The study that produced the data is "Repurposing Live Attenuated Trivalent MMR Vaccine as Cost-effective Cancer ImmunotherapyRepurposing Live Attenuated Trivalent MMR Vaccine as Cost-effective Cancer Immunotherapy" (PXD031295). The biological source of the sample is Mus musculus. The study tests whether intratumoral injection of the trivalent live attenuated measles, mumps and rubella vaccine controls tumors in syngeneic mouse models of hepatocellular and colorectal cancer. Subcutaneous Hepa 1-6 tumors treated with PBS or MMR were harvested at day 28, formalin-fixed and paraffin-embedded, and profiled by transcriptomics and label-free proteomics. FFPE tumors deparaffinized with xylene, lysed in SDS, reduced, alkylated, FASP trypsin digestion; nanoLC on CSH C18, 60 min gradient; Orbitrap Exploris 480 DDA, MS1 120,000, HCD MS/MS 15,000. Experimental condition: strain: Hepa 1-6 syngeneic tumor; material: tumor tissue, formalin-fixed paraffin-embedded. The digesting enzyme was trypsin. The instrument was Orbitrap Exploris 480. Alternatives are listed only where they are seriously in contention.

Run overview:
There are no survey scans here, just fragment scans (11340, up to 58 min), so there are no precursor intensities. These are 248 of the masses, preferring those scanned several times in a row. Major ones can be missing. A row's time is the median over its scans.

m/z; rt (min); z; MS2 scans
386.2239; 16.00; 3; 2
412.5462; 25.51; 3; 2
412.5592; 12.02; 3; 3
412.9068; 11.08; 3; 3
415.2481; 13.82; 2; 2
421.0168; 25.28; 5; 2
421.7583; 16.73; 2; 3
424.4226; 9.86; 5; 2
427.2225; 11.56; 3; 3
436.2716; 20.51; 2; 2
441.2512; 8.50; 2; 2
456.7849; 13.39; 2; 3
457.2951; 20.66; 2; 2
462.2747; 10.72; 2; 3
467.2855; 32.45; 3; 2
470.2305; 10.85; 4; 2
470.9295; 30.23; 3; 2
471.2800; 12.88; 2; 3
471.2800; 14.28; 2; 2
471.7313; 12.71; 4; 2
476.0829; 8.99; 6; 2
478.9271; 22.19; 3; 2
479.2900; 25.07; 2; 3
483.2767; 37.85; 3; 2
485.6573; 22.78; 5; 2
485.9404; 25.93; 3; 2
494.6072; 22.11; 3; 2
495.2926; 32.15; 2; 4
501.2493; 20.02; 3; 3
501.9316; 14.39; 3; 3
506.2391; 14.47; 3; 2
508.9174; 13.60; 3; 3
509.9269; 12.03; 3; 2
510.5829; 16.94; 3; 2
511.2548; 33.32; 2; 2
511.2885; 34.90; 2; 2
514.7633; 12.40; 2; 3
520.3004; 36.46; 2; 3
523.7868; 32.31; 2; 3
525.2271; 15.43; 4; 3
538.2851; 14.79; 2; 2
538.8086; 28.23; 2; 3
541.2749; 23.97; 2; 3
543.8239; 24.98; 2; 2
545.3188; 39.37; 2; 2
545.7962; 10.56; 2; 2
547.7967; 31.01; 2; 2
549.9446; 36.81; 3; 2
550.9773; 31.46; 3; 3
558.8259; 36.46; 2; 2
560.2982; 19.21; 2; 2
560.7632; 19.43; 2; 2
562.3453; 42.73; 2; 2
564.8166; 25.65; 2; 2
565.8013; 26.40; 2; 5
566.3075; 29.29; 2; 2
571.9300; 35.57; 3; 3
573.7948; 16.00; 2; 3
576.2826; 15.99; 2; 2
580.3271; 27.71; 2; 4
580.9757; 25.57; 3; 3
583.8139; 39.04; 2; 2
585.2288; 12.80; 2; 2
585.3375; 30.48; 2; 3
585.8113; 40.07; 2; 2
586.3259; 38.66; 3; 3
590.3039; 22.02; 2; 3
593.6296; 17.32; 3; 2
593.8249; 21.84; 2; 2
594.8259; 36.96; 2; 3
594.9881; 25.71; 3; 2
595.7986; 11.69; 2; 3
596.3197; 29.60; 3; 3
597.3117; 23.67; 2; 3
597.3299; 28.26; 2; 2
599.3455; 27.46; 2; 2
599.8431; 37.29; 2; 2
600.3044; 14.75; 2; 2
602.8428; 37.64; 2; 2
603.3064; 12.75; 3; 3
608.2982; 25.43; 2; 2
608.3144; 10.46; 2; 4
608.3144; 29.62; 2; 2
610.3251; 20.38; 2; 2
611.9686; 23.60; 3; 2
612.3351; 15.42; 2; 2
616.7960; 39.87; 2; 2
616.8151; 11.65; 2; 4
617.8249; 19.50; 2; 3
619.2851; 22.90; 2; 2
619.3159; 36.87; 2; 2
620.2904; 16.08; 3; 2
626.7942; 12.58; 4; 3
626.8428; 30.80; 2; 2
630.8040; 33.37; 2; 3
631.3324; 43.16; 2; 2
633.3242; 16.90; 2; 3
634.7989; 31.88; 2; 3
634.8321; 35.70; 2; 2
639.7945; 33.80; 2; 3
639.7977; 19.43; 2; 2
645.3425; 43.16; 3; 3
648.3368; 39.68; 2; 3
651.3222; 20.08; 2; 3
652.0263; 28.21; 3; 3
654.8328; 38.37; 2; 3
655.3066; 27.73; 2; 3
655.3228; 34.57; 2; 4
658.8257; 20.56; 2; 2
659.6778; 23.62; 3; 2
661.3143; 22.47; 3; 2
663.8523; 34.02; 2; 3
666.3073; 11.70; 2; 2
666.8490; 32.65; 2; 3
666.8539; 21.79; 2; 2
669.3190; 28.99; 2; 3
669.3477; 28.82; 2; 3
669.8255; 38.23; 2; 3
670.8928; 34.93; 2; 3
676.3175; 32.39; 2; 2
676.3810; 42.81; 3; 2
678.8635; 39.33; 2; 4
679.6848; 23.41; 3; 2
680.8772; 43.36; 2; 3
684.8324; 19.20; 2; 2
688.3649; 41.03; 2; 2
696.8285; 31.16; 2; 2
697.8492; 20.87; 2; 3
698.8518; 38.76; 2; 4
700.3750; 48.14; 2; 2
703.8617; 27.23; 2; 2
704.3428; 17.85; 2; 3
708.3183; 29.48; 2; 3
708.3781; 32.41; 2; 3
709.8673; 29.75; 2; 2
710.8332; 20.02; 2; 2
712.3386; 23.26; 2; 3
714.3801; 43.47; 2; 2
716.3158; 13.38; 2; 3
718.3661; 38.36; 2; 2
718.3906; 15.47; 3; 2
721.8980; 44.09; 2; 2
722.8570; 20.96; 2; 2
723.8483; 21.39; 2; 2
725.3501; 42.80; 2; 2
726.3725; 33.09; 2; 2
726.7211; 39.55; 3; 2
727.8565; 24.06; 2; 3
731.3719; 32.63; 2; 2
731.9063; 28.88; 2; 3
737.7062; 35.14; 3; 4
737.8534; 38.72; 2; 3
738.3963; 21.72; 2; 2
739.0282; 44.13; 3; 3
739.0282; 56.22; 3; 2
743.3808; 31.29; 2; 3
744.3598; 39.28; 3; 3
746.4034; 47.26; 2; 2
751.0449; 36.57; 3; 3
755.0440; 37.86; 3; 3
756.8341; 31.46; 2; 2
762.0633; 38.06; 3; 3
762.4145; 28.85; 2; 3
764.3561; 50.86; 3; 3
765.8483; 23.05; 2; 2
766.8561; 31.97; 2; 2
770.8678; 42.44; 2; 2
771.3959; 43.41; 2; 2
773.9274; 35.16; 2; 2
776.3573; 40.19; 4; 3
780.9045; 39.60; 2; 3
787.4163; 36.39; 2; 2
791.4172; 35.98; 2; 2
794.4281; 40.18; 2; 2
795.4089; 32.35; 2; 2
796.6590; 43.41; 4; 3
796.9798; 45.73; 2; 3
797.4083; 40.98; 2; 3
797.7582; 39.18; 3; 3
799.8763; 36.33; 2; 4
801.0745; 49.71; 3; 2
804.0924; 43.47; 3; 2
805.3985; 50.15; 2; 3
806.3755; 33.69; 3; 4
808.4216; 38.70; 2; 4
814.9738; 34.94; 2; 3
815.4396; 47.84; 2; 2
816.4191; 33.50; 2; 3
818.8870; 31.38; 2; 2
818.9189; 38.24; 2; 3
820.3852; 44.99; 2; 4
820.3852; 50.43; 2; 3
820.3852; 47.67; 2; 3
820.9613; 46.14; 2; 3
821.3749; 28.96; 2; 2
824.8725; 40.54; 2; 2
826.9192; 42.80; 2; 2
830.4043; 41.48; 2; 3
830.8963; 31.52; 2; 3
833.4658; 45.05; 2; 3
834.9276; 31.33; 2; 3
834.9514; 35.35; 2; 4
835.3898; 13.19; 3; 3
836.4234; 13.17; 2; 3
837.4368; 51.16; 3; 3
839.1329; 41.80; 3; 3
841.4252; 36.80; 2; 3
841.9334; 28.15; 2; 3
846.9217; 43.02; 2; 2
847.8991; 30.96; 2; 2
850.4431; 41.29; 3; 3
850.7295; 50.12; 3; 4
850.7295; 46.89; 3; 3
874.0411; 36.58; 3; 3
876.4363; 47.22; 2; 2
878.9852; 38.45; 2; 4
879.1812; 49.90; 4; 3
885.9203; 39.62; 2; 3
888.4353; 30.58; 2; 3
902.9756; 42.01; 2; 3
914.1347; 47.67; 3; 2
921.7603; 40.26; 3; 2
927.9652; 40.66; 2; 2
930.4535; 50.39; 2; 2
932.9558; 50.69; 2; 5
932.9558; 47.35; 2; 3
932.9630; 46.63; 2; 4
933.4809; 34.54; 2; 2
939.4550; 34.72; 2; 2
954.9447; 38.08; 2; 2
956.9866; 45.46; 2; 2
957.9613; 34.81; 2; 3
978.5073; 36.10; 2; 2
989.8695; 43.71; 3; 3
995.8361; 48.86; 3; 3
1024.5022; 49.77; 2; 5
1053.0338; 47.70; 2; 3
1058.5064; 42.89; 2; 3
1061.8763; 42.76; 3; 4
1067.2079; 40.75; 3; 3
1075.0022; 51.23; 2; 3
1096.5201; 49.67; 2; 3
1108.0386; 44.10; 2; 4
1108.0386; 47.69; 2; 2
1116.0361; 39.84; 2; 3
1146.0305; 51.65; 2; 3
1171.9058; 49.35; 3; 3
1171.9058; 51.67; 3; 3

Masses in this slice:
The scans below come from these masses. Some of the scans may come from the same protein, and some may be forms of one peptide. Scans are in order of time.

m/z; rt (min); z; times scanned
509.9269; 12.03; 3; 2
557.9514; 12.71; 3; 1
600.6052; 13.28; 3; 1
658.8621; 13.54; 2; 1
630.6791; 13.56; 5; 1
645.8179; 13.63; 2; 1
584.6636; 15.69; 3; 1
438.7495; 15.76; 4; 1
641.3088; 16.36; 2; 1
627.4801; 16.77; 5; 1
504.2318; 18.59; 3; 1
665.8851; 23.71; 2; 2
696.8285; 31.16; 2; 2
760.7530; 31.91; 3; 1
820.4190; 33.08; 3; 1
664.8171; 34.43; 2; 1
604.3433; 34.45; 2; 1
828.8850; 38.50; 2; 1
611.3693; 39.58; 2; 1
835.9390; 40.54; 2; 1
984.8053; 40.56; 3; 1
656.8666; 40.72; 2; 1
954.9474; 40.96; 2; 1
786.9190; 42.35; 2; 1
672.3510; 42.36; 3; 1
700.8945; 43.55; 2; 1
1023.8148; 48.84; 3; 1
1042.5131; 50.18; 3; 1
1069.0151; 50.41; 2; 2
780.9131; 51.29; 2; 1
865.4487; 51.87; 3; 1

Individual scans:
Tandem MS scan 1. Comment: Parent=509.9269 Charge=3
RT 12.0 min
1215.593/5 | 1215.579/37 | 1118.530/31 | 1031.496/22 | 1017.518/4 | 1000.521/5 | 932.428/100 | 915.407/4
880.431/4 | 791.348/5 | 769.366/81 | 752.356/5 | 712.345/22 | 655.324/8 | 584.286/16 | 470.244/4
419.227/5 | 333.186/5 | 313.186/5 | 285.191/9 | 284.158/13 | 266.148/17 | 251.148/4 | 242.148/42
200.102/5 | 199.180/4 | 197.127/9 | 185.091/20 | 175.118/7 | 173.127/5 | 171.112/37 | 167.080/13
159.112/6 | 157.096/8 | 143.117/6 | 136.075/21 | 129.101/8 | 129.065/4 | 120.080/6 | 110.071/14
Marked peaks: 175.118 y1, 333.186 y3, 470.244 y4, 584.286 y6, 655.324 y7, 712.345 y8, 769.366 y9, 932.428 y10, 1031.496 y11, 1118.530 y12, 1215.579 y13, 171.112 b2, 242.148 b3, 313.186 b4, 915.407 y10-NH3, 143.117 a2, 285.191 a4, 129.065 internal GA, 157.096 internal PS-CO, 167.080 internal PS-H2O, 185.091 internal PS, 200.102 internal GAA, 266.148 internal PSV-H2O, 284.158 internal PSV, 110.071 H immonium, 136.075 Y immonium
Peptide candidates:
1. LGAAPSVYGGAGGHGTR, probability 99%

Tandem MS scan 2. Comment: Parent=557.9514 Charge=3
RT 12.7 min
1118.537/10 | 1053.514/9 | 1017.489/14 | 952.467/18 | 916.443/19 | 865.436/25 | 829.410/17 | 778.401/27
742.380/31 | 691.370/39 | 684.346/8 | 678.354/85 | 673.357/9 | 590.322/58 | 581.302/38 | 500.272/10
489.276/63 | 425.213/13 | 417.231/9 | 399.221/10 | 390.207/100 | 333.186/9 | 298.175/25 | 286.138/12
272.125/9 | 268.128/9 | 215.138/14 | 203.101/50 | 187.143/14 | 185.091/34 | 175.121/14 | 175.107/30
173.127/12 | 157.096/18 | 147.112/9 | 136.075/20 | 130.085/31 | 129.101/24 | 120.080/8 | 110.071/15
Marked peaks: 175.121 y1, 333.186 y3, 390.207 y4, 489.276 y5, 590.322 y6, 691.370 y7, 778.401 y8, 865.436 y9, 952.467 y10, 1053.514 y11, 203.101 b2, 417.231 b4, 673.357 y7-H2O, 185.091 b2-H2O, 298.175 b3-H2O, 399.221 b4-H2O, 500.272 b5-H2O, 175.107 a2, 129.101 internal VG-CO, 157.096 internal VG, 187.143 internal TI-CO, 215.138 internal TI
Peptide candidates:
1. TTITTTTSSSTTVGSAR, probability 99%

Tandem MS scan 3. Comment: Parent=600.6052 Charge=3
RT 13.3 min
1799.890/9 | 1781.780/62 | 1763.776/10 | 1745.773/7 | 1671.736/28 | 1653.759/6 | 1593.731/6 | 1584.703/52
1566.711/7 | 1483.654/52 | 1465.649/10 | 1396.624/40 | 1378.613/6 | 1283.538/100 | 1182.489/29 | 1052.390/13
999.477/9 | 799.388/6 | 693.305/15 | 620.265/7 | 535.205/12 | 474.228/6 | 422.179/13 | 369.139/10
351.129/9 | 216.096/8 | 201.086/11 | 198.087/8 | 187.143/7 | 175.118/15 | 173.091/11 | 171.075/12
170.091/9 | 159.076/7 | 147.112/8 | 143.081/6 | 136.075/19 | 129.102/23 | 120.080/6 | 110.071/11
Marked peaks: 175.118 y1, 422.179 y3, 693.305 y5, 535.205 y8++, 1182.489 y9, 1283.538 y10, 1396.624 y11, 1483.654 y12, 1584.703 y13, 1671.736 y14, 216.096 b2, 1378.613 b12, 1052.390 y8-NH3, 1465.649 y12-H2O, 198.087 b2-H2O
Peptide candidates:
1. QSTSLTLTC[Carbamidomethyl]DRDC[Carbamidomethyl]SR, probability 99%

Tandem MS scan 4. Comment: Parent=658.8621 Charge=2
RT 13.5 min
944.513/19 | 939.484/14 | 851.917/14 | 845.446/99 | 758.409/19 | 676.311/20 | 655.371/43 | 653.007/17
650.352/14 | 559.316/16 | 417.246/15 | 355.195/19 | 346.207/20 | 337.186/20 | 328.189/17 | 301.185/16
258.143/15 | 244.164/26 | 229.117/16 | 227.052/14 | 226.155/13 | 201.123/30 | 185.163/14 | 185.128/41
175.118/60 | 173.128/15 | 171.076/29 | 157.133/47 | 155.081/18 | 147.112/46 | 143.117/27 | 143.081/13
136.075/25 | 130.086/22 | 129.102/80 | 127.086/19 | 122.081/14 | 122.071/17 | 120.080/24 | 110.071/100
Marked peaks: 147.112 y1, 346.207 y3, 417.246 y4, 845.446 y9, 944.513 y10, 185.128 b2, 559.316 b6, 758.409 b8, 129.102 y1-H2O, 130.086 y1-NH3, 258.143 y2-NH3, 355.195 b4-H2O, 157.133 a2, 244.164 a3, 650.352 p-NH3++
Peptide candidates:
1. ALSTVSAQAAAAQK, probability 99%

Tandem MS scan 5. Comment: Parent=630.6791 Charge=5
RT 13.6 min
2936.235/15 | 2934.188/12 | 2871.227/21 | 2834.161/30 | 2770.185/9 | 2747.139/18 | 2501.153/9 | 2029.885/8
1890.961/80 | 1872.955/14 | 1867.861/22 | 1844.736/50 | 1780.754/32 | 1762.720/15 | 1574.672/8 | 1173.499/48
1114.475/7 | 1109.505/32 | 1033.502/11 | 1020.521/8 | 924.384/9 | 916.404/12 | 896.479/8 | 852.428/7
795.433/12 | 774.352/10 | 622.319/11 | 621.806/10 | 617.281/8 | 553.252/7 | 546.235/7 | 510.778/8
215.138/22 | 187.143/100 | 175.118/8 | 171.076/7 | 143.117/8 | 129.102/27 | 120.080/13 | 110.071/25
Marked peaks: 916.404 y8, 1173.499 y10, 1844.736 y15, 2029.885 y17, 2747.139 y24, 2834.161 y25, 215.138 b2, 129.102 y1-H2O, 1109.505 y10-CH4SO, 1780.754 y15-CH4SO, 2770.185 y25-CH4SO, 2871.227 y26-CH4SO, 774.352 b15-H2O++, 187.143 a2, 110.071 H immonium, 120.080 F immonium
Peptide candidates:
1. TLTSGGHAEHEGKPYC[Carbamidomethyl]NHPC[Carbamidomethyl]YSAM[Oxidation]FGPK, probability 60%

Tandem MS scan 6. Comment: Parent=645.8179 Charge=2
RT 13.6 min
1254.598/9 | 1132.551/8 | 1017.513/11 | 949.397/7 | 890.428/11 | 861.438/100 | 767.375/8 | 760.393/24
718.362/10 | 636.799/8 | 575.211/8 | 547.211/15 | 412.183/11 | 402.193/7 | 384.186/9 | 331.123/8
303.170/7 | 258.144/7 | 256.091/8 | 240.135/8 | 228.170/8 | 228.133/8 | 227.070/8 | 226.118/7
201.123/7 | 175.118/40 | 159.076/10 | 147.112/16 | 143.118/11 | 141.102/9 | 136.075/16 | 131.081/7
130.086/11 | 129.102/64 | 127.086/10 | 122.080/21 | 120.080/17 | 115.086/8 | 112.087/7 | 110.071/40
Marked peaks: 175.118 y1, 760.393 y7, 861.438 y8, 1132.551 y11, 159.076 b2, 331.123 b4, 256.091 b3-H2O, 412.183 b5-H2O, 131.081 a2, 240.135 internal GVT-H2O, 258.144 internal GVT, 112.087 R-NH3 immonium
Peptide candidates:
1. GTDGVTLGSQAER, probability 99%

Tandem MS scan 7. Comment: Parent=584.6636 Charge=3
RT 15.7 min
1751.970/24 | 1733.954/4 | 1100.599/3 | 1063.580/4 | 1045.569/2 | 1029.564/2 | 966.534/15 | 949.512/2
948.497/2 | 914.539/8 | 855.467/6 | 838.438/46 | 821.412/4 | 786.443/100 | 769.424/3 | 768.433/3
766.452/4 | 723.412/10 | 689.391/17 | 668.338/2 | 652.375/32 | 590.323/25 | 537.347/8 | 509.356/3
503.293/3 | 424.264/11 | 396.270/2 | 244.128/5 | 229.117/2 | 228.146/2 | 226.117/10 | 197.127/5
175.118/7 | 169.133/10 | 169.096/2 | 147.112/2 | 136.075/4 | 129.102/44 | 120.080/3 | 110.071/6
Marked peaks: 175.118 y1, 503.293 y4, 590.323 y5, 689.391 y6, 786.443 y7, 914.539 y8, 1029.564 y9, 1100.599 y10, 228.146 b2, 424.264 b4, 537.347 b5, 652.375 b6, 723.412 b7, 838.438 b8, 966.534 b9, 1063.580 b10, 768.433 y7-H2O, 769.424 y7-NH3, 821.412 b8-NH3, 949.512 b9-NH3, 1045.569 b10-H2O, 396.270 a4, 509.356 a5, 1751.970 p, 169.096 internal AP, 169.133 internal PV-CO, 197.127 internal PV, 229.117 internal ID, 244.128 internal DK
Peptide candidates:
1. RAPVIDADKPVSSQLR, probability 99%

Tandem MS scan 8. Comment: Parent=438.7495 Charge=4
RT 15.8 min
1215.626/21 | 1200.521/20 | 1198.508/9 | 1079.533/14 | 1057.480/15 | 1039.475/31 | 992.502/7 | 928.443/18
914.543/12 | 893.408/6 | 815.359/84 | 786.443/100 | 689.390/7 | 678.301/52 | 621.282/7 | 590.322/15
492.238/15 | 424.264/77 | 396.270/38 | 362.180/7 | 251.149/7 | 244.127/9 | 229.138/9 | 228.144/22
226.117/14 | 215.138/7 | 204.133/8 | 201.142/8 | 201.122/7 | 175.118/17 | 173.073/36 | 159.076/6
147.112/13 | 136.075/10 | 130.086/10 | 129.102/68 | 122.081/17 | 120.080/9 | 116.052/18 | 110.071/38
Same neutral mass as scan 7, at another charge and at about the same time. The peaks in common include that scan's b2, b4, y1, y5, y6, y7 and y8.
Marked peaks: 175.118 y1, 590.322 y5, 689.390 y6, 786.443 y7, 914.543 y8, 1215.626 y11, 228.144 b2, 424.264 b4, 396.270 a4
Peptide candidates:
1. RAPVIDADKPVSSQLR, probability 99%

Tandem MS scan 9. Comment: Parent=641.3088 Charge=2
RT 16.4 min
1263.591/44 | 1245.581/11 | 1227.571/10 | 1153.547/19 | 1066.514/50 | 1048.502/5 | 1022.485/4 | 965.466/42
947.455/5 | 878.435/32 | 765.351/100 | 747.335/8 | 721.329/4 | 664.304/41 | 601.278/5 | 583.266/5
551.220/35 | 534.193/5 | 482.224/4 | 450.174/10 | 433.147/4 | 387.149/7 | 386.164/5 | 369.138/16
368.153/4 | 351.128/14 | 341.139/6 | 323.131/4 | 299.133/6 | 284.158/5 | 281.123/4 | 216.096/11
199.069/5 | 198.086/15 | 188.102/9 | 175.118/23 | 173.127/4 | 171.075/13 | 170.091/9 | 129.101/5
Against scan 3, the neutral mass is about 518.19 Da lighter. Shared peaks include scan 3's b2 and y1. Moved by the same mass: that scan's y9 to 664.304 (y5 here), y10 to 765.351 (y6 here), y11 to 878.435 (y7 here), y12 to 965.466 (y8 here), y13 to 1066.514 (y9 here).
Marked peaks: 175.118 y1, 450.174 y3, 551.220 y4, 664.304 y5, 765.351 y6, 878.435 y7, 965.466 y8, 1066.514 y9, 1153.547 y10, 216.096 b2, 433.147 y3-NH3, 534.193 y4-NH3, 747.335 y6-H2O, 947.455 y8-H2O, 1048.502 y9-H2O, 198.086 b2-H2O, 199.069 b2-NH3, 299.133 b3-H2O, 386.164 b4-H2O, 387.149 b4-NH3, 601.278 b6-NH3, 188.102 a2
Peptide candidates:
1. QSTSLTLTC[Carbamidomethyl]DR, probability 99%

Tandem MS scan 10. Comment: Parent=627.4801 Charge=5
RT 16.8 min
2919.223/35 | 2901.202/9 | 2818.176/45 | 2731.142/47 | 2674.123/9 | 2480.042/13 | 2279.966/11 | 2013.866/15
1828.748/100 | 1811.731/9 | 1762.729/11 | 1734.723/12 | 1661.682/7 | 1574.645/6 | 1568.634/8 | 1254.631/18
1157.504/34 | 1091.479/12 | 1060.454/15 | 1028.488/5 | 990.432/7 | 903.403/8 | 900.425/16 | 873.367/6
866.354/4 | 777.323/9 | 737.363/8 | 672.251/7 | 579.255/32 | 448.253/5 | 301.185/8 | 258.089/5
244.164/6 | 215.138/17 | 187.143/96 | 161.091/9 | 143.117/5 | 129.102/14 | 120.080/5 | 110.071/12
Marked peaks: 244.164 y2, 301.185 y3, 448.253 y4, 737.363 y7, 900.425 y8, 1060.454 y9, 1157.504 y10, 579.255 y10++, 1568.634 y13, 866.354 y14++, 1828.748 y15, 2013.866 y17, 2279.966 y19, 2480.042 y21, 2674.123 y23, 2731.142 y24, 2818.176 y25, 2919.223 y26, 215.138 b2, 129.102 y1-H2O, 1811.731 y15-NH3, 2901.202 y26-H2O, 187.143 a2, 258.089 internal PC[Carbamidomethyl], 672.251 internal PYC[Carbamidomethyl]NH, 110.071 H immonium, 120.080 F immonium
Peptide candidates:
1. TLTSGGHAEHEGKPYC[Carbamidomethyl]NHPC[Carbamidomethyl]YSAMFGPK, probability 99%

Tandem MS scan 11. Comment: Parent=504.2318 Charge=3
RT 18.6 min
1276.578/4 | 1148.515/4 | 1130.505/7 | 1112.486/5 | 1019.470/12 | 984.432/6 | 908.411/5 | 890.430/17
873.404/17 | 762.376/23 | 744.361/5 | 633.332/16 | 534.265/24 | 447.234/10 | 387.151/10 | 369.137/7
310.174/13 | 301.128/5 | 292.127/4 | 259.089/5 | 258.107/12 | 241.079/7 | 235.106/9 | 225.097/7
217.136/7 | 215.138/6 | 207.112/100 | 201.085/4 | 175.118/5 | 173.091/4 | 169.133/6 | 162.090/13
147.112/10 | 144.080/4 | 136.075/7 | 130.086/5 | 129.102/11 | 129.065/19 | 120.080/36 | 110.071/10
Marked peaks: 147.112 y1, 310.174 y2, 447.234 y3, 534.265 y4, 633.332 y5, 762.376 y6, 890.430 y7, 1019.470 y8, 1148.515 y9, 1276.578 y11, 235.106 b2, 292.127 b3, 129.102 y1-H2O, 130.086 y1-NH3, 744.361 y6-H2O, 873.404 y7-NH3, 1130.505 y9-H2O, 207.112 a2, 129.065 internal GA, 173.091 internal AE-CO, 201.085 internal AE, 225.097 internal SH, 241.079 internal EE-H2O, 258.107 internal EQ, 259.089 internal EE, 301.128 internal HY, 369.137 internal EEQ-H2O, 387.151 internal EEQ, 110.071 H immonium, 120.080 F immonium, 136.075 Y immonium
Peptide candidates:
1. SFGAEEQEVSHYK, probability 99%

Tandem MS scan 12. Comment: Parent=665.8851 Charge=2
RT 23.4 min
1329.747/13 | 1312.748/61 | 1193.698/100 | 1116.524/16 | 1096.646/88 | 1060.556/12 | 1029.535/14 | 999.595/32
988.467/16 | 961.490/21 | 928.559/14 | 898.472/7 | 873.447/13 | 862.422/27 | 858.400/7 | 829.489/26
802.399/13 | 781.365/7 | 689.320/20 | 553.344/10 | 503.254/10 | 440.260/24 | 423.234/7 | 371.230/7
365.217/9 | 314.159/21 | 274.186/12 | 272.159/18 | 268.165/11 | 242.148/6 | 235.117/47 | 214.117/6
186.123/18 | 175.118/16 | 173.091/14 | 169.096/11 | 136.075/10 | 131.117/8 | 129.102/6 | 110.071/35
Marked peaks: 175.118 y1, 440.260 y4, 553.344 y5, 829.489 y7, 928.559 y8, 999.595 y9, 1096.646 y10, 1193.698 y11, 235.117 b2, 423.234 y4-NH3, 314.159 b3-H2O, 169.096 internal PA, 268.165 internal PAV, 365.217 internal PPAV, 110.071 H immonium, 136.075 Y immonium
Peptide candidates:
1. HPPAVYLLPPAR, probability 99%
Probable second peptide in the scan: TAVVVGTVTDDVR, charge 2, m/z 666.36; its peaks: 173.091 b2, 272.159 b3, 274.186 y2, 371.230 b4, 862.422 y8, 961.490 y9, 1060.556 y10

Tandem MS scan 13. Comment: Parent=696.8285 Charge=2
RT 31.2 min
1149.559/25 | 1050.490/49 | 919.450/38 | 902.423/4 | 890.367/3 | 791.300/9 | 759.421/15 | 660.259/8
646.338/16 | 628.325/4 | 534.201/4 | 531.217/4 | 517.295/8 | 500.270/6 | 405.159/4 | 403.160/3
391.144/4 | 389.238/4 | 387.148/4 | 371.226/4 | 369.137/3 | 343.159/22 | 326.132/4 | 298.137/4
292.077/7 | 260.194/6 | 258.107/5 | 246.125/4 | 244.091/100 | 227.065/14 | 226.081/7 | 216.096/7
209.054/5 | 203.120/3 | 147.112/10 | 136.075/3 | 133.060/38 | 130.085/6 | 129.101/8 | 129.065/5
Marked peaks: 147.112 y1, 260.194 y2, 389.238 y3, 517.295 y4, 646.338 y5, 759.421 y6, 919.450 y7, 1050.490 y8, 1149.559 y9, 244.091 b2, 343.159 b3, 129.101 y1-H2O, 130.085 y1-NH3, 371.226 y3-H2O, 500.270 y4-NH3, 628.325 y5-H2O, 902.423 y7-NH3, 226.081 b2-H2O, 227.065 b2-NH3, 326.132 b3-NH3, 216.096 a2, 258.107 internal EQ, 292.077 internal MC[Carbamidomethyl], 369.137 internal EQE-H2O, 387.148 internal EQE, 391.144 internal VMC[Carbamidomethyl], 403.160 internal C[Carbamidomethyl]IE, 405.159 internal MC[Carbamidomethyl]I, 531.217 internal C[Carbamidomethyl]IEQ, 534.201 internal MC[Carbamidomethyl]IE
Peptide candidates:
1. DQVMC[Carbamidomethyl]IEQEIK, probability 99%

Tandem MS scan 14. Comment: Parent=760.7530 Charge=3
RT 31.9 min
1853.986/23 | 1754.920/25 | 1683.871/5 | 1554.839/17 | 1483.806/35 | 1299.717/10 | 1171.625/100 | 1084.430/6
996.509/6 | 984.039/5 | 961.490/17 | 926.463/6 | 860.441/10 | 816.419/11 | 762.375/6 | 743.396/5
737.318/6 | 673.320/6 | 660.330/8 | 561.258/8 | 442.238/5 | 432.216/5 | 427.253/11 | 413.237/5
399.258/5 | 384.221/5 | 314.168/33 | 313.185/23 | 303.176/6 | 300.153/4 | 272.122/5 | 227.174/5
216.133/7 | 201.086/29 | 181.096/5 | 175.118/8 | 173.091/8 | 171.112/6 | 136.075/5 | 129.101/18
Marked peaks: 175.118 y1, 303.176 y2, 432.216 y3, 561.258 y4, 660.330 y5, 860.441 y7, 961.490 y8, 1171.625 y10, 1299.717 y11, 1483.806 y13, 1554.839 y14, 1683.871 y15, 1754.920 y16, 1853.986 y17, 984.039 y18++, 201.086 b2, 314.168 b3, 427.253 b4, 173.091 a2, 399.258 a4, 171.112 internal VA, 216.133 internal SK, 227.174 internal LL, 272.122 internal AEA, 300.153 internal VAE, 313.185 internal PSK, 384.221 internal APSK, 413.237 internal LVAE
Peptide candidates:
1. AELLVAEAPSKPITVTVEEQR, probability 99%

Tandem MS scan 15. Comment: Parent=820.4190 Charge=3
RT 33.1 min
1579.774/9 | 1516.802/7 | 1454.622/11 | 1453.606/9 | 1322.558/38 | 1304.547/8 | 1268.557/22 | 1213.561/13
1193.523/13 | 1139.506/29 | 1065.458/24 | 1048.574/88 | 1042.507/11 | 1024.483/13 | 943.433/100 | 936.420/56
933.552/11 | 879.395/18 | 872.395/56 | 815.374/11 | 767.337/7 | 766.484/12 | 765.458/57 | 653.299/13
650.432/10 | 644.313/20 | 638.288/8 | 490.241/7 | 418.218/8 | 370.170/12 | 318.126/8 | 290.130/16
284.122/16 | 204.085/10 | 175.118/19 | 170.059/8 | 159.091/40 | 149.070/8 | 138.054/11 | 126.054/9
Marked peaks: 175.118 y1, 418.218 y3, 644.313 y5, 815.374 y7, 872.395 y8, 943.433 y9, 1042.507 y10, 1213.561 y12, 650.432 b6, 765.458 b7, 933.552 b9, 1048.574 b10, 1516.802 b15, 1024.483 y10-H2O, 284.122 internal DPA, 370.170 internal PTGN, 159.091 W immonium
Peptide candidates:
1. ARPVILDPADPTGNVAGGNPEGWR, probability 99%
Probable second peptide in the scan: WMEQEGPEYWER, charge 2, m/z 820.35; its peaks: 318.126 b2, 490.241 y3, 653.299 y4, 879.395 y6, 936.420 y7, 1065.458 y8, 1193.523 y9, 1322.558 y10, 1453.606 y11

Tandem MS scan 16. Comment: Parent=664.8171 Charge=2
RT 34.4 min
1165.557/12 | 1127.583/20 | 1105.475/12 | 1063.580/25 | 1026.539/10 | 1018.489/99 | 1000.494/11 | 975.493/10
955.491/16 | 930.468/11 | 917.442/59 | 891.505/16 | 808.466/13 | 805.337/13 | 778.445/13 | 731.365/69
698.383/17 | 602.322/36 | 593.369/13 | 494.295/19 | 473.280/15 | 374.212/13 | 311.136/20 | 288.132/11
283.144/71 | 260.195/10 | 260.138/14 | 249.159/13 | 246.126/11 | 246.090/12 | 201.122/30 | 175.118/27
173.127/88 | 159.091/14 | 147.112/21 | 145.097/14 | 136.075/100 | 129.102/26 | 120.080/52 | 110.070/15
Marked peaks: 175.118 y1, 374.212 y3, 473.280 y4, 602.322 y5, 731.365 y6, 917.442 y7, 1018.489 y8, 1165.557 y9, 311.136 b2, 283.144 a2, 260.138 internal TW-CO, 288.132 internal TW, 120.080 F immonium, 136.075 Y immonium, 159.091 W immonium
Peptide candidates:
1. YFTWEEVAQR, probability 99%

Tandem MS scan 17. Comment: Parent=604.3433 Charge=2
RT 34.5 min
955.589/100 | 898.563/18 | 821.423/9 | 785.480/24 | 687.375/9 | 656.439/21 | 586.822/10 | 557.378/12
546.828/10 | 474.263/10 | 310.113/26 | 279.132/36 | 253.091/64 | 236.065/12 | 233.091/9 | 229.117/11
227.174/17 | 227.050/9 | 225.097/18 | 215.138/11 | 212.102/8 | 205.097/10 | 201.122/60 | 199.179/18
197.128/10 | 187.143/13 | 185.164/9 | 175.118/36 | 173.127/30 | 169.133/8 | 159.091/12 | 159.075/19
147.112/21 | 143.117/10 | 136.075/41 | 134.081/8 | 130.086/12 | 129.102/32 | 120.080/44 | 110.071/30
Marked peaks: 175.118 y1, 557.378 y5, 656.439 y6, 785.480 y7, 898.563 y8, 955.589 y9, 546.828 y10++, 253.091 b2, 310.113 b3, 821.423 b8, 225.097 a2, 201.122 internal EV-CO, 229.117 internal EV, 110.071 H immonium
Peptide candidates:
1. DHGLEVLGLVR, probability 99%

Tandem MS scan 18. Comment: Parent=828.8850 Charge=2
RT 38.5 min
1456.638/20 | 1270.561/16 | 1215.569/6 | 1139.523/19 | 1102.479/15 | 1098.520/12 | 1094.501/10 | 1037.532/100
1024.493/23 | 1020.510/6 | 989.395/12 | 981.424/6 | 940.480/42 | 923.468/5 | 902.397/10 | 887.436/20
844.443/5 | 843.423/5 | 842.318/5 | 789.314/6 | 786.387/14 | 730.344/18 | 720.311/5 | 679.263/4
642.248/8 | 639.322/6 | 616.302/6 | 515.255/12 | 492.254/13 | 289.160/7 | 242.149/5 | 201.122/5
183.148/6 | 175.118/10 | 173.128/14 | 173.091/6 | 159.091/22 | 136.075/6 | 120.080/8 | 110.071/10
Marked peaks: 175.118 y1, 492.254 y4, 639.322 y5, 786.387 y6, 887.436 y7, 1024.493 y8, 1139.523 y9, 1270.561 y10, 1456.638 y11, 201.122 b2, 720.311 y11-NH3++, 173.128 a2, 110.071 H immonium, 120.080 F immonium, 136.075 Y immonium, 159.091 W immonium
Peptide candidates:
1. TVWMDHTFFPGYR, probability 99%

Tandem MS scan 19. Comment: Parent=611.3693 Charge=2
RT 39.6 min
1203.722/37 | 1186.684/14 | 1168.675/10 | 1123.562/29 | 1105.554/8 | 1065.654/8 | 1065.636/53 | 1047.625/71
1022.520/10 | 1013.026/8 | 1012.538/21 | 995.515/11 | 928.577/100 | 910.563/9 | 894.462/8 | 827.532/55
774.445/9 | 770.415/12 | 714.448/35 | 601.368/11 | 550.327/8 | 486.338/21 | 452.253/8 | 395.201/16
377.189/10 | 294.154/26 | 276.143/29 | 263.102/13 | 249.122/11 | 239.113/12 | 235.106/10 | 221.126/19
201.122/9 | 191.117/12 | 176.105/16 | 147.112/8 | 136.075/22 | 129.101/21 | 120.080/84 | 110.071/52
Marked peaks: 486.338 y4, 601.368 y5, 714.448 y6, 827.532 y7, 928.577 y8, 1065.636 y9, 294.154 b3, 395.201 b4, 1047.625 b10, 910.563 y8-H2O, 276.143 b3-H2O, 377.189 b4-H2O, 129.101 a2, 239.113 internal HT, 110.071 H immonium
Peptide candidates:
1. GVHTLLDLVVR, probability 99%

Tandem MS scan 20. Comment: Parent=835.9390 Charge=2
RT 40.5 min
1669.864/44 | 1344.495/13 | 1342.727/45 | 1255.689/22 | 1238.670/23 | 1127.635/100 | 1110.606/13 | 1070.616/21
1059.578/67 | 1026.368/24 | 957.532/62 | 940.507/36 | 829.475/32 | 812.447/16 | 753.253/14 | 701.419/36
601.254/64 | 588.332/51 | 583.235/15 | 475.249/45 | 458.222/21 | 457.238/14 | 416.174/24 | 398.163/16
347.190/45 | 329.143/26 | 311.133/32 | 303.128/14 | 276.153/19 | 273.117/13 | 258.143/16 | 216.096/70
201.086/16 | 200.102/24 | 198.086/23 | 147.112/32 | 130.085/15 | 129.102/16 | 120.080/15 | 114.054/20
Marked peaks: 147.112 y1, 276.153 y2, 347.190 y3, 475.249 y4, 588.332 y5, 701.419 y6, 829.475 y7, 957.532 y8, 1070.616 y9, 1127.635 y10, 1255.689 y11, 1342.727 y12, 114.054 b1, 201.086 b2, 329.143 b3, 416.174 b4, 601.254 b6, 129.102 y1-H2O, 130.085 y1-NH3, 258.143 y2-H2O, 457.238 y4-H2O, 458.222 y4-NH3, 812.447 y7-NH3, 940.507 y8-NH3, 1110.606 y10-NH3, 1238.670 y11-NH3, 311.133 b3-H2O, 398.163 b4-H2O, 198.086 internal SQ-H2O, 200.102 internal QA, 216.096 internal SQ, 273.117 internal SQG, 303.128 internal SQS
Peptide candidates:
1. [Acetyl]-ASQSQGIQQLLQAEK, probability 99%

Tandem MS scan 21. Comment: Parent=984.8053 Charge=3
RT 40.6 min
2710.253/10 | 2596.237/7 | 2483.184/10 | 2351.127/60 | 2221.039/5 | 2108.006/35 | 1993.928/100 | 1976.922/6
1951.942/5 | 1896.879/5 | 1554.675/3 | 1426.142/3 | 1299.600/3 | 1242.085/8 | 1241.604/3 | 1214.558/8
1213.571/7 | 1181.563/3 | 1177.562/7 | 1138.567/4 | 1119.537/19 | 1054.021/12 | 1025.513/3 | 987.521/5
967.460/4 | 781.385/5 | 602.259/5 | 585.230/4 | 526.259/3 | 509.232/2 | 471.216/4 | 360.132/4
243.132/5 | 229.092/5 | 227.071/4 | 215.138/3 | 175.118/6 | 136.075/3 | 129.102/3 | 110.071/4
Marked peaks: 175.118 y1, 1213.571 y11, 1554.675 y14, 1896.879 y17, 1993.928 y18, 1054.021 y19++, 1119.537 y20++, 2351.127 y21, 1241.604 y22++, 2596.237 y23, 2710.253 y24, 243.132 b2, 471.216 b4, 602.259 b5, 1976.922 y18-NH3, 2221.039 y20-NH3, 585.230 b5-NH3, 1951.942 b18-NH3, 215.138 a2, 229.092 internal NN, 360.132 internal NNM, 136.075 Y immonium
Peptide candidates:
1. LENNMLMLPSVRPEDAGTYVC[Carbamidomethyl]TATNR, probability 90%

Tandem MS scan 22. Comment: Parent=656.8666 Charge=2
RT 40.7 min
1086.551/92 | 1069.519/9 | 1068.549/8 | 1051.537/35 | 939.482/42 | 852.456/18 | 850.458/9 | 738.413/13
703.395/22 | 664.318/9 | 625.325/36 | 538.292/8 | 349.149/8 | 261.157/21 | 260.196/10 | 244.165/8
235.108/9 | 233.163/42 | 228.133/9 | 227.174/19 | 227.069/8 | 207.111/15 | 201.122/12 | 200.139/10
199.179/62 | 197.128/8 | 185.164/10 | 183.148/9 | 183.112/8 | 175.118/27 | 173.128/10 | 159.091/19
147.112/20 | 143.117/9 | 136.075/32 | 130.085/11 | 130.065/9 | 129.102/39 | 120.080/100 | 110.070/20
Marked peaks: 175.118 y1, 538.292 y4, 625.325 y5, 738.413 y6, 852.456 y7, 939.482 y8, 1086.551 y9, 227.174 b2, 1068.549 y9-H2O, 1069.519 y9-NH3, 199.179 a2, 173.128 internal IS-CO, 183.112 internal IS-H2O, 200.139 internal NI-CO, 201.122 internal IS, 207.111 internal FS-CO, 228.133 internal NI, 233.163 internal IF-CO, 235.108 internal FS, 261.157 internal IF, 349.149 internal FSN, 120.080 F immonium, 136.075 Y immonium
Peptide candidates:
1. LIFSNISSIYR, probability 99%

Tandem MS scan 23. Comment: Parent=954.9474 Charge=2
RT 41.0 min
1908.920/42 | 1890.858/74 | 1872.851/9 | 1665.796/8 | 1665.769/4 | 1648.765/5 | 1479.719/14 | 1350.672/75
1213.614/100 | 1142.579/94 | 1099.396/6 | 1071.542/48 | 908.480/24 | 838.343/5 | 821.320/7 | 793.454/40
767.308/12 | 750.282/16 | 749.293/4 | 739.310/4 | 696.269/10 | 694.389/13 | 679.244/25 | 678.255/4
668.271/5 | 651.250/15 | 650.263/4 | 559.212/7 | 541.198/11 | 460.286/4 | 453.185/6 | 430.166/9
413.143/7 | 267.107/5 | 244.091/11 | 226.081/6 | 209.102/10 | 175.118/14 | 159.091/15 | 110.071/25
Marked peaks: 175.118 y1, 460.286 y4, 694.389 y6, 793.454 y7, 908.480 y8, 1071.542 y9, 1142.579 y10, 1213.614 y11, 1350.672 y12, 1479.719 y13, 1665.796 y14, 244.091 b2, 430.166 b3, 559.212 b4, 696.269 b5, 767.308 b6, 838.343 b7, 1648.765 y14-NH3, 226.081 b2-H2O, 413.143 b3-NH3, 541.198 b4-H2O, 678.255 b5-H2O, 679.244 b5-NH3, 749.293 b6-H2O, 750.282 b6-NH3, 821.320 b7-NH3, 1099.396 b9-NH3, 668.271 a5, 739.310 a6, 209.102 internal HA, 267.107 internal EH, 453.185 internal WEH, 110.071 H immonium, 159.091 W immonium
Peptide candidates:
1. QDWEHAAYDVSFATIR, probability 99%

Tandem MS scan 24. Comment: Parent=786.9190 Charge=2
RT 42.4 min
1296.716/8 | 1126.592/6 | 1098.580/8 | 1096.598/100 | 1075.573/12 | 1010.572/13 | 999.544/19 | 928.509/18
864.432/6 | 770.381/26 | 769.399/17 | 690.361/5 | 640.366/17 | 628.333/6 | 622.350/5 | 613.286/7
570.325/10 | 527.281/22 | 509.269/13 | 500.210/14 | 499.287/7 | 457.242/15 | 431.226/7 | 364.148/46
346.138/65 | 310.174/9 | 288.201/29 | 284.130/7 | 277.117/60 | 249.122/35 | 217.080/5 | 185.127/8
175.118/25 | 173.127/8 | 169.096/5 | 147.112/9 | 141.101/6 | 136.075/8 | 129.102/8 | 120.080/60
Marked peaks: 147.112 y1, 310.174 y2, 457.242 y3, 570.325 y4, 928.509 y8, 999.544 y9, 1096.598 y10, 1296.716 y12, 277.117 b2, 364.148 b3, 129.102 y1-H2O, 346.138 b3-H2O, 1098.580 b11-H2O, 249.122 a2, 141.101 internal PA-CO, 169.096 internal PA, 217.080 internal ES, 527.281 internal PAGSTL, 120.080 F immonium, 136.075 Y immonium
Peptide candidates:
1. FESLPAGSTLIFYK, probability 99%

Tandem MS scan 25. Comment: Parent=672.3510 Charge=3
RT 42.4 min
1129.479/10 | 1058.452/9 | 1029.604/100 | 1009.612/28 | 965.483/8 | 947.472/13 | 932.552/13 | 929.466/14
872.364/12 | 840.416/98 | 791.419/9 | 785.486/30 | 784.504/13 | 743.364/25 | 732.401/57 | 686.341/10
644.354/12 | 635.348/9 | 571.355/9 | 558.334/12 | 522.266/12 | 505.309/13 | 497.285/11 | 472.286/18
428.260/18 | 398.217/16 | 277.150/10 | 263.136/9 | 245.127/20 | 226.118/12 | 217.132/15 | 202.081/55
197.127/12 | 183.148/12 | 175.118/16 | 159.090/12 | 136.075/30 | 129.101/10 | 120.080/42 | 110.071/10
Marked peaks: 175.118 y1, 428.260 y4, 686.341 y6, 743.364 y7, 840.416 y8, 398.217 b3, 497.285 b4, 644.354 b5, 791.419 b6, 965.483 b8, 947.472 b8-H2O, 110.071 H immonium, 120.080 F immonium
Peptide candidates:
1. FLHVFFSSPLPGEEPVGR, probability 99%

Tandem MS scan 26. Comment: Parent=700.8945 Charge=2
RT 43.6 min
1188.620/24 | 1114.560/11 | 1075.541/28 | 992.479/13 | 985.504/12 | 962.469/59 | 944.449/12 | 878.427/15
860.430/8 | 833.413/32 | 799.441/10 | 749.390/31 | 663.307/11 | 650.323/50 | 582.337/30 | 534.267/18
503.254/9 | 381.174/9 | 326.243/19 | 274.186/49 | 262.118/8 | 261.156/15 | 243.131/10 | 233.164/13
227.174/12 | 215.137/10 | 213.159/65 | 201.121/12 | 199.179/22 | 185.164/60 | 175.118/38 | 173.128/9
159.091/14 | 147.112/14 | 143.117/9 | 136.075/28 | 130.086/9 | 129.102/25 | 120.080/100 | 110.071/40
Marked peaks: 147.112 y1, 261.156 y2, 534.267 y4, 663.307 y5, 833.413 y7, 1075.541 y9, 1188.620 y10, 213.159 b2, 326.243 b3, 129.102 y1-H2O, 130.086 y1-NH3, 944.449 y8-H2O, 185.164 a2
Peptide candidates:
1. LVLLEGLEC[Carbamidomethyl]INK, probability 99%

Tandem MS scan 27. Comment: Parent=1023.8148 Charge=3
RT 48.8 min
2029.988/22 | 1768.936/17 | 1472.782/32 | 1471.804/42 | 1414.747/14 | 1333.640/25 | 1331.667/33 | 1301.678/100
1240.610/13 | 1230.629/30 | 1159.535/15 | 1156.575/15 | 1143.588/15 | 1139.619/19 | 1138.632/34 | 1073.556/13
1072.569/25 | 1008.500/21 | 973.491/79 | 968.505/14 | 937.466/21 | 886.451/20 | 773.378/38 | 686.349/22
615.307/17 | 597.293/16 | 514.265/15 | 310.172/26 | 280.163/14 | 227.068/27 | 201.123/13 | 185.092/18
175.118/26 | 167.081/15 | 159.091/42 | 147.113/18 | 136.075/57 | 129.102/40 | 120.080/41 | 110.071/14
Marked peaks: 147.113 y1, 310.172 y2, 514.265 y4, 615.307 y5, 686.349 y6, 773.378 y7, 886.451 y8, 973.491 y9, 1072.569 y10, 1143.588 y11, 1230.629 y12, 1331.667 y13, 1159.535 b10, 129.102 y1-H2O, 597.293 y5-H2O, 167.081 internal PS-H2O, 185.092 internal PS, 201.123 internal SL, 120.080 F immonium, 136.075 Y immonium, 159.091 W immonium
Peptide candidates:
1. KNPSGSWESWVMDAYTSAVSLSATGFYK, probability 90%

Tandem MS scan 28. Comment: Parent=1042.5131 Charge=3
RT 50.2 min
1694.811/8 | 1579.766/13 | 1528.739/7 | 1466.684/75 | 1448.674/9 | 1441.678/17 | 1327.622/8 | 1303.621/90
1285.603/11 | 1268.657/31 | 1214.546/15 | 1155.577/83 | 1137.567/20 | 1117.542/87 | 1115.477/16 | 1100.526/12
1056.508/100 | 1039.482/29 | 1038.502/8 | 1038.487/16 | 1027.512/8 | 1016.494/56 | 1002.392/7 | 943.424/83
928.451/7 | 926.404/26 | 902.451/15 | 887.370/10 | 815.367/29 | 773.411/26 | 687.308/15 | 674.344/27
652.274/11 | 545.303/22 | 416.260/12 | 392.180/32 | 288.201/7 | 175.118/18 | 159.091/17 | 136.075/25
Marked peaks: 175.118 y1, 288.201 y2, 416.260 y3, 545.303 y4, 674.344 y5, 773.411 y6, 902.451 y7, 1016.494 y8, 1117.542 y9, 1303.621 y10, 1466.684 y11, 1579.766 y12, 687.308 b6, 815.367 b7, 943.424 b8, 1056.508 b9, 1155.577 b10, 1268.657 b11, 1100.526 y9-NH3, 1285.603 y10-H2O, 1448.674 y11-H2O, 926.404 b8-NH3, 1038.502 b9-H2O, 1039.482 b9-NH3, 1137.567 b10-H2O, 1528.739 b13-H2O, 392.180 internal LYD, 136.075 Y immonium, 159.091 W immonium
Peptide candidates:
1. QPSC[Carbamidomethyl]TLQQLVLYDIYWTNEVEEQLR, probability 99%

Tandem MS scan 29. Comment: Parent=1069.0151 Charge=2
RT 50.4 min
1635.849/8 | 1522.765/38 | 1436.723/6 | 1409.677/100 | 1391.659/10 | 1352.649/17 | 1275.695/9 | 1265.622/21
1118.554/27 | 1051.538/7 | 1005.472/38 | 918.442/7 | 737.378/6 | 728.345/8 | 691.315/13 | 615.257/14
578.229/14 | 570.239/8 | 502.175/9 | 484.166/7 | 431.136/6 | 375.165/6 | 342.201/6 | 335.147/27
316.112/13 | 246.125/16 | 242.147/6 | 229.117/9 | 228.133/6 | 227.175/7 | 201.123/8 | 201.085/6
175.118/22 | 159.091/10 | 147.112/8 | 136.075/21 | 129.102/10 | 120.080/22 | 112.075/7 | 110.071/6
Marked peaks: 175.118 y1, 335.147 y2, 578.229 y4, 691.315 y5, 918.442 y7, 1005.472 y8, 1118.554 y9, 1265.622 y10, 1352.649 y11, 1409.677 y12, 1522.765 y13, 1635.849 y14, 502.175 b5, 615.257 b6, 728.345 b7, 1391.659 y12-H2O, 484.166 b5-H2O, 201.085 internal AE, 201.123 internal LS, 227.175 internal LL, 228.133 internal NI, 229.117 internal DL, 242.147 internal LQ, 316.112 internal DAE, 342.201 internal DLL, 431.136 internal DAED, 120.080 F immonium
Peptide candidates:
1. ADAEDLLGSFLSNILQDC[Carbamidomethyl]R, probability 98%

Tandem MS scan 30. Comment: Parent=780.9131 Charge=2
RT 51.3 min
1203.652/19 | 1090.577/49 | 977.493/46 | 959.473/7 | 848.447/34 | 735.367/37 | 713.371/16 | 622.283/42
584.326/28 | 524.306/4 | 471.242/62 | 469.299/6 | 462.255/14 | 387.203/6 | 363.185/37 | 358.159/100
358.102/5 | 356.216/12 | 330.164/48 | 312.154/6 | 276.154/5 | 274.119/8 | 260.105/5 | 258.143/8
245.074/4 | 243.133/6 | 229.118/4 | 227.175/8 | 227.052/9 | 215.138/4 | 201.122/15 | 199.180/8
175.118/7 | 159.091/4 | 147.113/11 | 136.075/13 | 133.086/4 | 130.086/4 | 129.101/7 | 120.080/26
Marked peaks: 147.113 y1, 276.154 y2, 363.185 y3, 462.255 y4, 622.283 y5, 735.367 y6, 848.447 y7, 977.493 y8, 1090.577 y9, 1203.652 y10, 245.074 b2, 358.159 b3, 471.242 b4, 584.326 b5, 713.371 b6, 129.101 y1-H2O, 130.086 y1-NH3, 258.143 y2-H2O, 959.473 y8-H2O, 330.164 a3, 199.180 internal IL-CO, 201.122 internal DI-CO, 215.138 internal LE-CO, 227.175 internal IL, 229.118 internal DI, 243.133 internal LE, 260.105 internal C[Carbamidomethyl]V, 274.119 internal LC[Carbamidomethyl], 356.216 internal LLE, 387.203 internal LLC[Carbamidomethyl], 469.299 internal ILLE
Peptide candidates:
1. [Acetyl]-SDILLELLC[Carbamidomethyl]VSEK, probability 99%

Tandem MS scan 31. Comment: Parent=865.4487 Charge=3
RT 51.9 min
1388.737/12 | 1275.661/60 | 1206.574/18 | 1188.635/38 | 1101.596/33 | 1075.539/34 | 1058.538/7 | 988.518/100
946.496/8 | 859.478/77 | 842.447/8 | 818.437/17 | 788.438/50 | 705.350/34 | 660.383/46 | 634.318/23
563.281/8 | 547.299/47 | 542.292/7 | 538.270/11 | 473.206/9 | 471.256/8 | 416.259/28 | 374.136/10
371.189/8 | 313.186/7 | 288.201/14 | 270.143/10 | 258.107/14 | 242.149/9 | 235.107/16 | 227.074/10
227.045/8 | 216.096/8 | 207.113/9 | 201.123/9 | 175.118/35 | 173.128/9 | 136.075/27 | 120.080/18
Marked peaks: 175.118 y1, 288.201 y2, 416.259 y3, 547.299 y4, 660.383 y5, 788.438 y6, 859.478 y7, 988.518 y8, 1101.596 y9, 1188.635 y10, 1275.661 y11, 1388.737 y12, 235.107 b2, 563.281 b5, 634.318 b6, 705.350 b7, 818.437 b8, 946.496 b9, 1075.539 b10, 1206.574 b11, 842.447 y7-NH3, 207.113 a2, 173.128 internal LS-CO, 201.123 internal LS, 216.096 internal SQ, 242.149 internal QL, 258.107 internal QE, 313.186 internal QLA, 371.189 internal IQE, 136.075 Y immonium
Peptide candidates:
1. YASQLAAIQEMLSSLEAQLMQIR, probability 99%

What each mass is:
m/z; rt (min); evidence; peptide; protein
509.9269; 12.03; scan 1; LGAAPSVYGGAGGHGTR; Krt20 (or a close relative)
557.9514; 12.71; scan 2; TTITTTTSSSTTVGSAR; Myadm
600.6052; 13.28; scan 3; QSTSLTLTC[Carbamidomethyl]DRDC[Carbamidomethyl]SR; Ngp
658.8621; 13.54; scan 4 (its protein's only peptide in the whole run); ALSTVSAQAAAAQK; Taf4 (rests on one peptide)
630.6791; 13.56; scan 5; TLTSGGHAEHEGKPYC[Carbamidomethyl]NHPC[Carbamidomethyl]YSAM[Oxidation]FGPK (uncertain); Crip1, if the peptide is right
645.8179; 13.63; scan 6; GTDGVTLGSQAER; Apobr
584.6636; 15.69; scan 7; RAPVIDADKPVSSQLR; Dync1h1
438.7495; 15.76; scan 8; RAPVIDADKPVSSQLR; Dync1h1
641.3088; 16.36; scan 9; QSTSLTLTC[Carbamidomethyl]DR; Ngp
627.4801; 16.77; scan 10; TLTSGGHAEHEGKPYC[Carbamidomethyl]NHPC[Carbamidomethyl]YSAMFGPK; Crip1
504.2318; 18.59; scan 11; SFGAEEQEVSHYK; Tap2
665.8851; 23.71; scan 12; HPPAVYLLPPAR; Ighm
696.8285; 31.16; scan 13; DQVMC[Carbamidomethyl]IEQEIK; Stat1
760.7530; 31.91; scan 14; AELLVAEAPSKPITVTVEEQR; Hspg2
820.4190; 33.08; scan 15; ARPVILDPADPTGNVAGGNPEGWR; Oas1a
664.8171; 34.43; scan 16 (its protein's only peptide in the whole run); YFTWEEVAQR; Fads1 (rests on one peptide)
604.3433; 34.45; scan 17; DHGLEVLGLVR; Nudt16l1 (or a close relative)
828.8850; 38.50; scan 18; TVWMDHTFFPGYR; Xdh
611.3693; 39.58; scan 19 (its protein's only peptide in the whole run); GVHTLLDLVVR; Exosc4 (rests on one peptide)
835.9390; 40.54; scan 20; [Acetyl]-ASQSQGIQQLLQAEK; Atp6v1g1
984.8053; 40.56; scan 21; LENNMLMLPSVRPEDAGTYVC[Carbamidomethyl]TATNR; Hspg2
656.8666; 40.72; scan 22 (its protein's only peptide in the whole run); LIFSNISSIYR; Fgd2 (rests on one peptide)
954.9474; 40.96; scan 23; QDWEHAAYDVSFATIR; Stat1
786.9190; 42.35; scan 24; FESLPAGSTLIFYK; Tor1aip1 (or a close relative)
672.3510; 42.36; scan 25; FLHVFFSSPLPGEEPVGR; Trip12
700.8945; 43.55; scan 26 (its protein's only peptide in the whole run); LVLLEGLEC[Carbamidomethyl]INK; Ifi205a (rests on one peptide)
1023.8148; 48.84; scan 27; KNPSGSWESWVMDAYTSAVSLSATGFYK; Xdh
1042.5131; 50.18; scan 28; QPSC[Carbamidomethyl]TLQQLVLYDIYWTNEVEEQLR; Rnh1
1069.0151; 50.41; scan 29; ADAEDLLGSFLSNILQDC[Carbamidomethyl]R; Mms19
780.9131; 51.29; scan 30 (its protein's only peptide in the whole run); [Acetyl]-SDILLELLC[Carbamidomethyl]VSEK; Inpp1 (rests on one peptide)
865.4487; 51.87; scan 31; YASQLAAIQEMLSSLEAQLMQIR; Krt20 (or a close relative)

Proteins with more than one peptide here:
- Scans 1 and 31: 2 peptides of Keratin, type I cytoskeletal 20 (Krt20, Q9D312). These scans cover residues 36-52 and 328-350 of its 431 residues.
- Scans 3 and 9: 2 peptides of Neutrophilic granule protein (Ngp, O08692). These scans cover residues 107-121 of its 167 residues.
- Scans 13 and 23: 2 peptides of Signal transducer and activator of transcription 1 (Stat1, P42225). These scans cover residues 41-56 and 151-161 of its 749 residues.
- Scans 14 and 21: 2 peptides of Basement membrane-specific heparan sulfate proteoglycan core protein (Hspg2, E9PZ16). These scans cover residues 1758-1778 and 3617-3642 of its 4383 residues.
- Scans 18 and 27: 2 peptides of Xanthine dehydrogenase/oxidase (Xdh, Q00519). These scans cover residues 384-396 and 1110-1137 of its 1335 residues.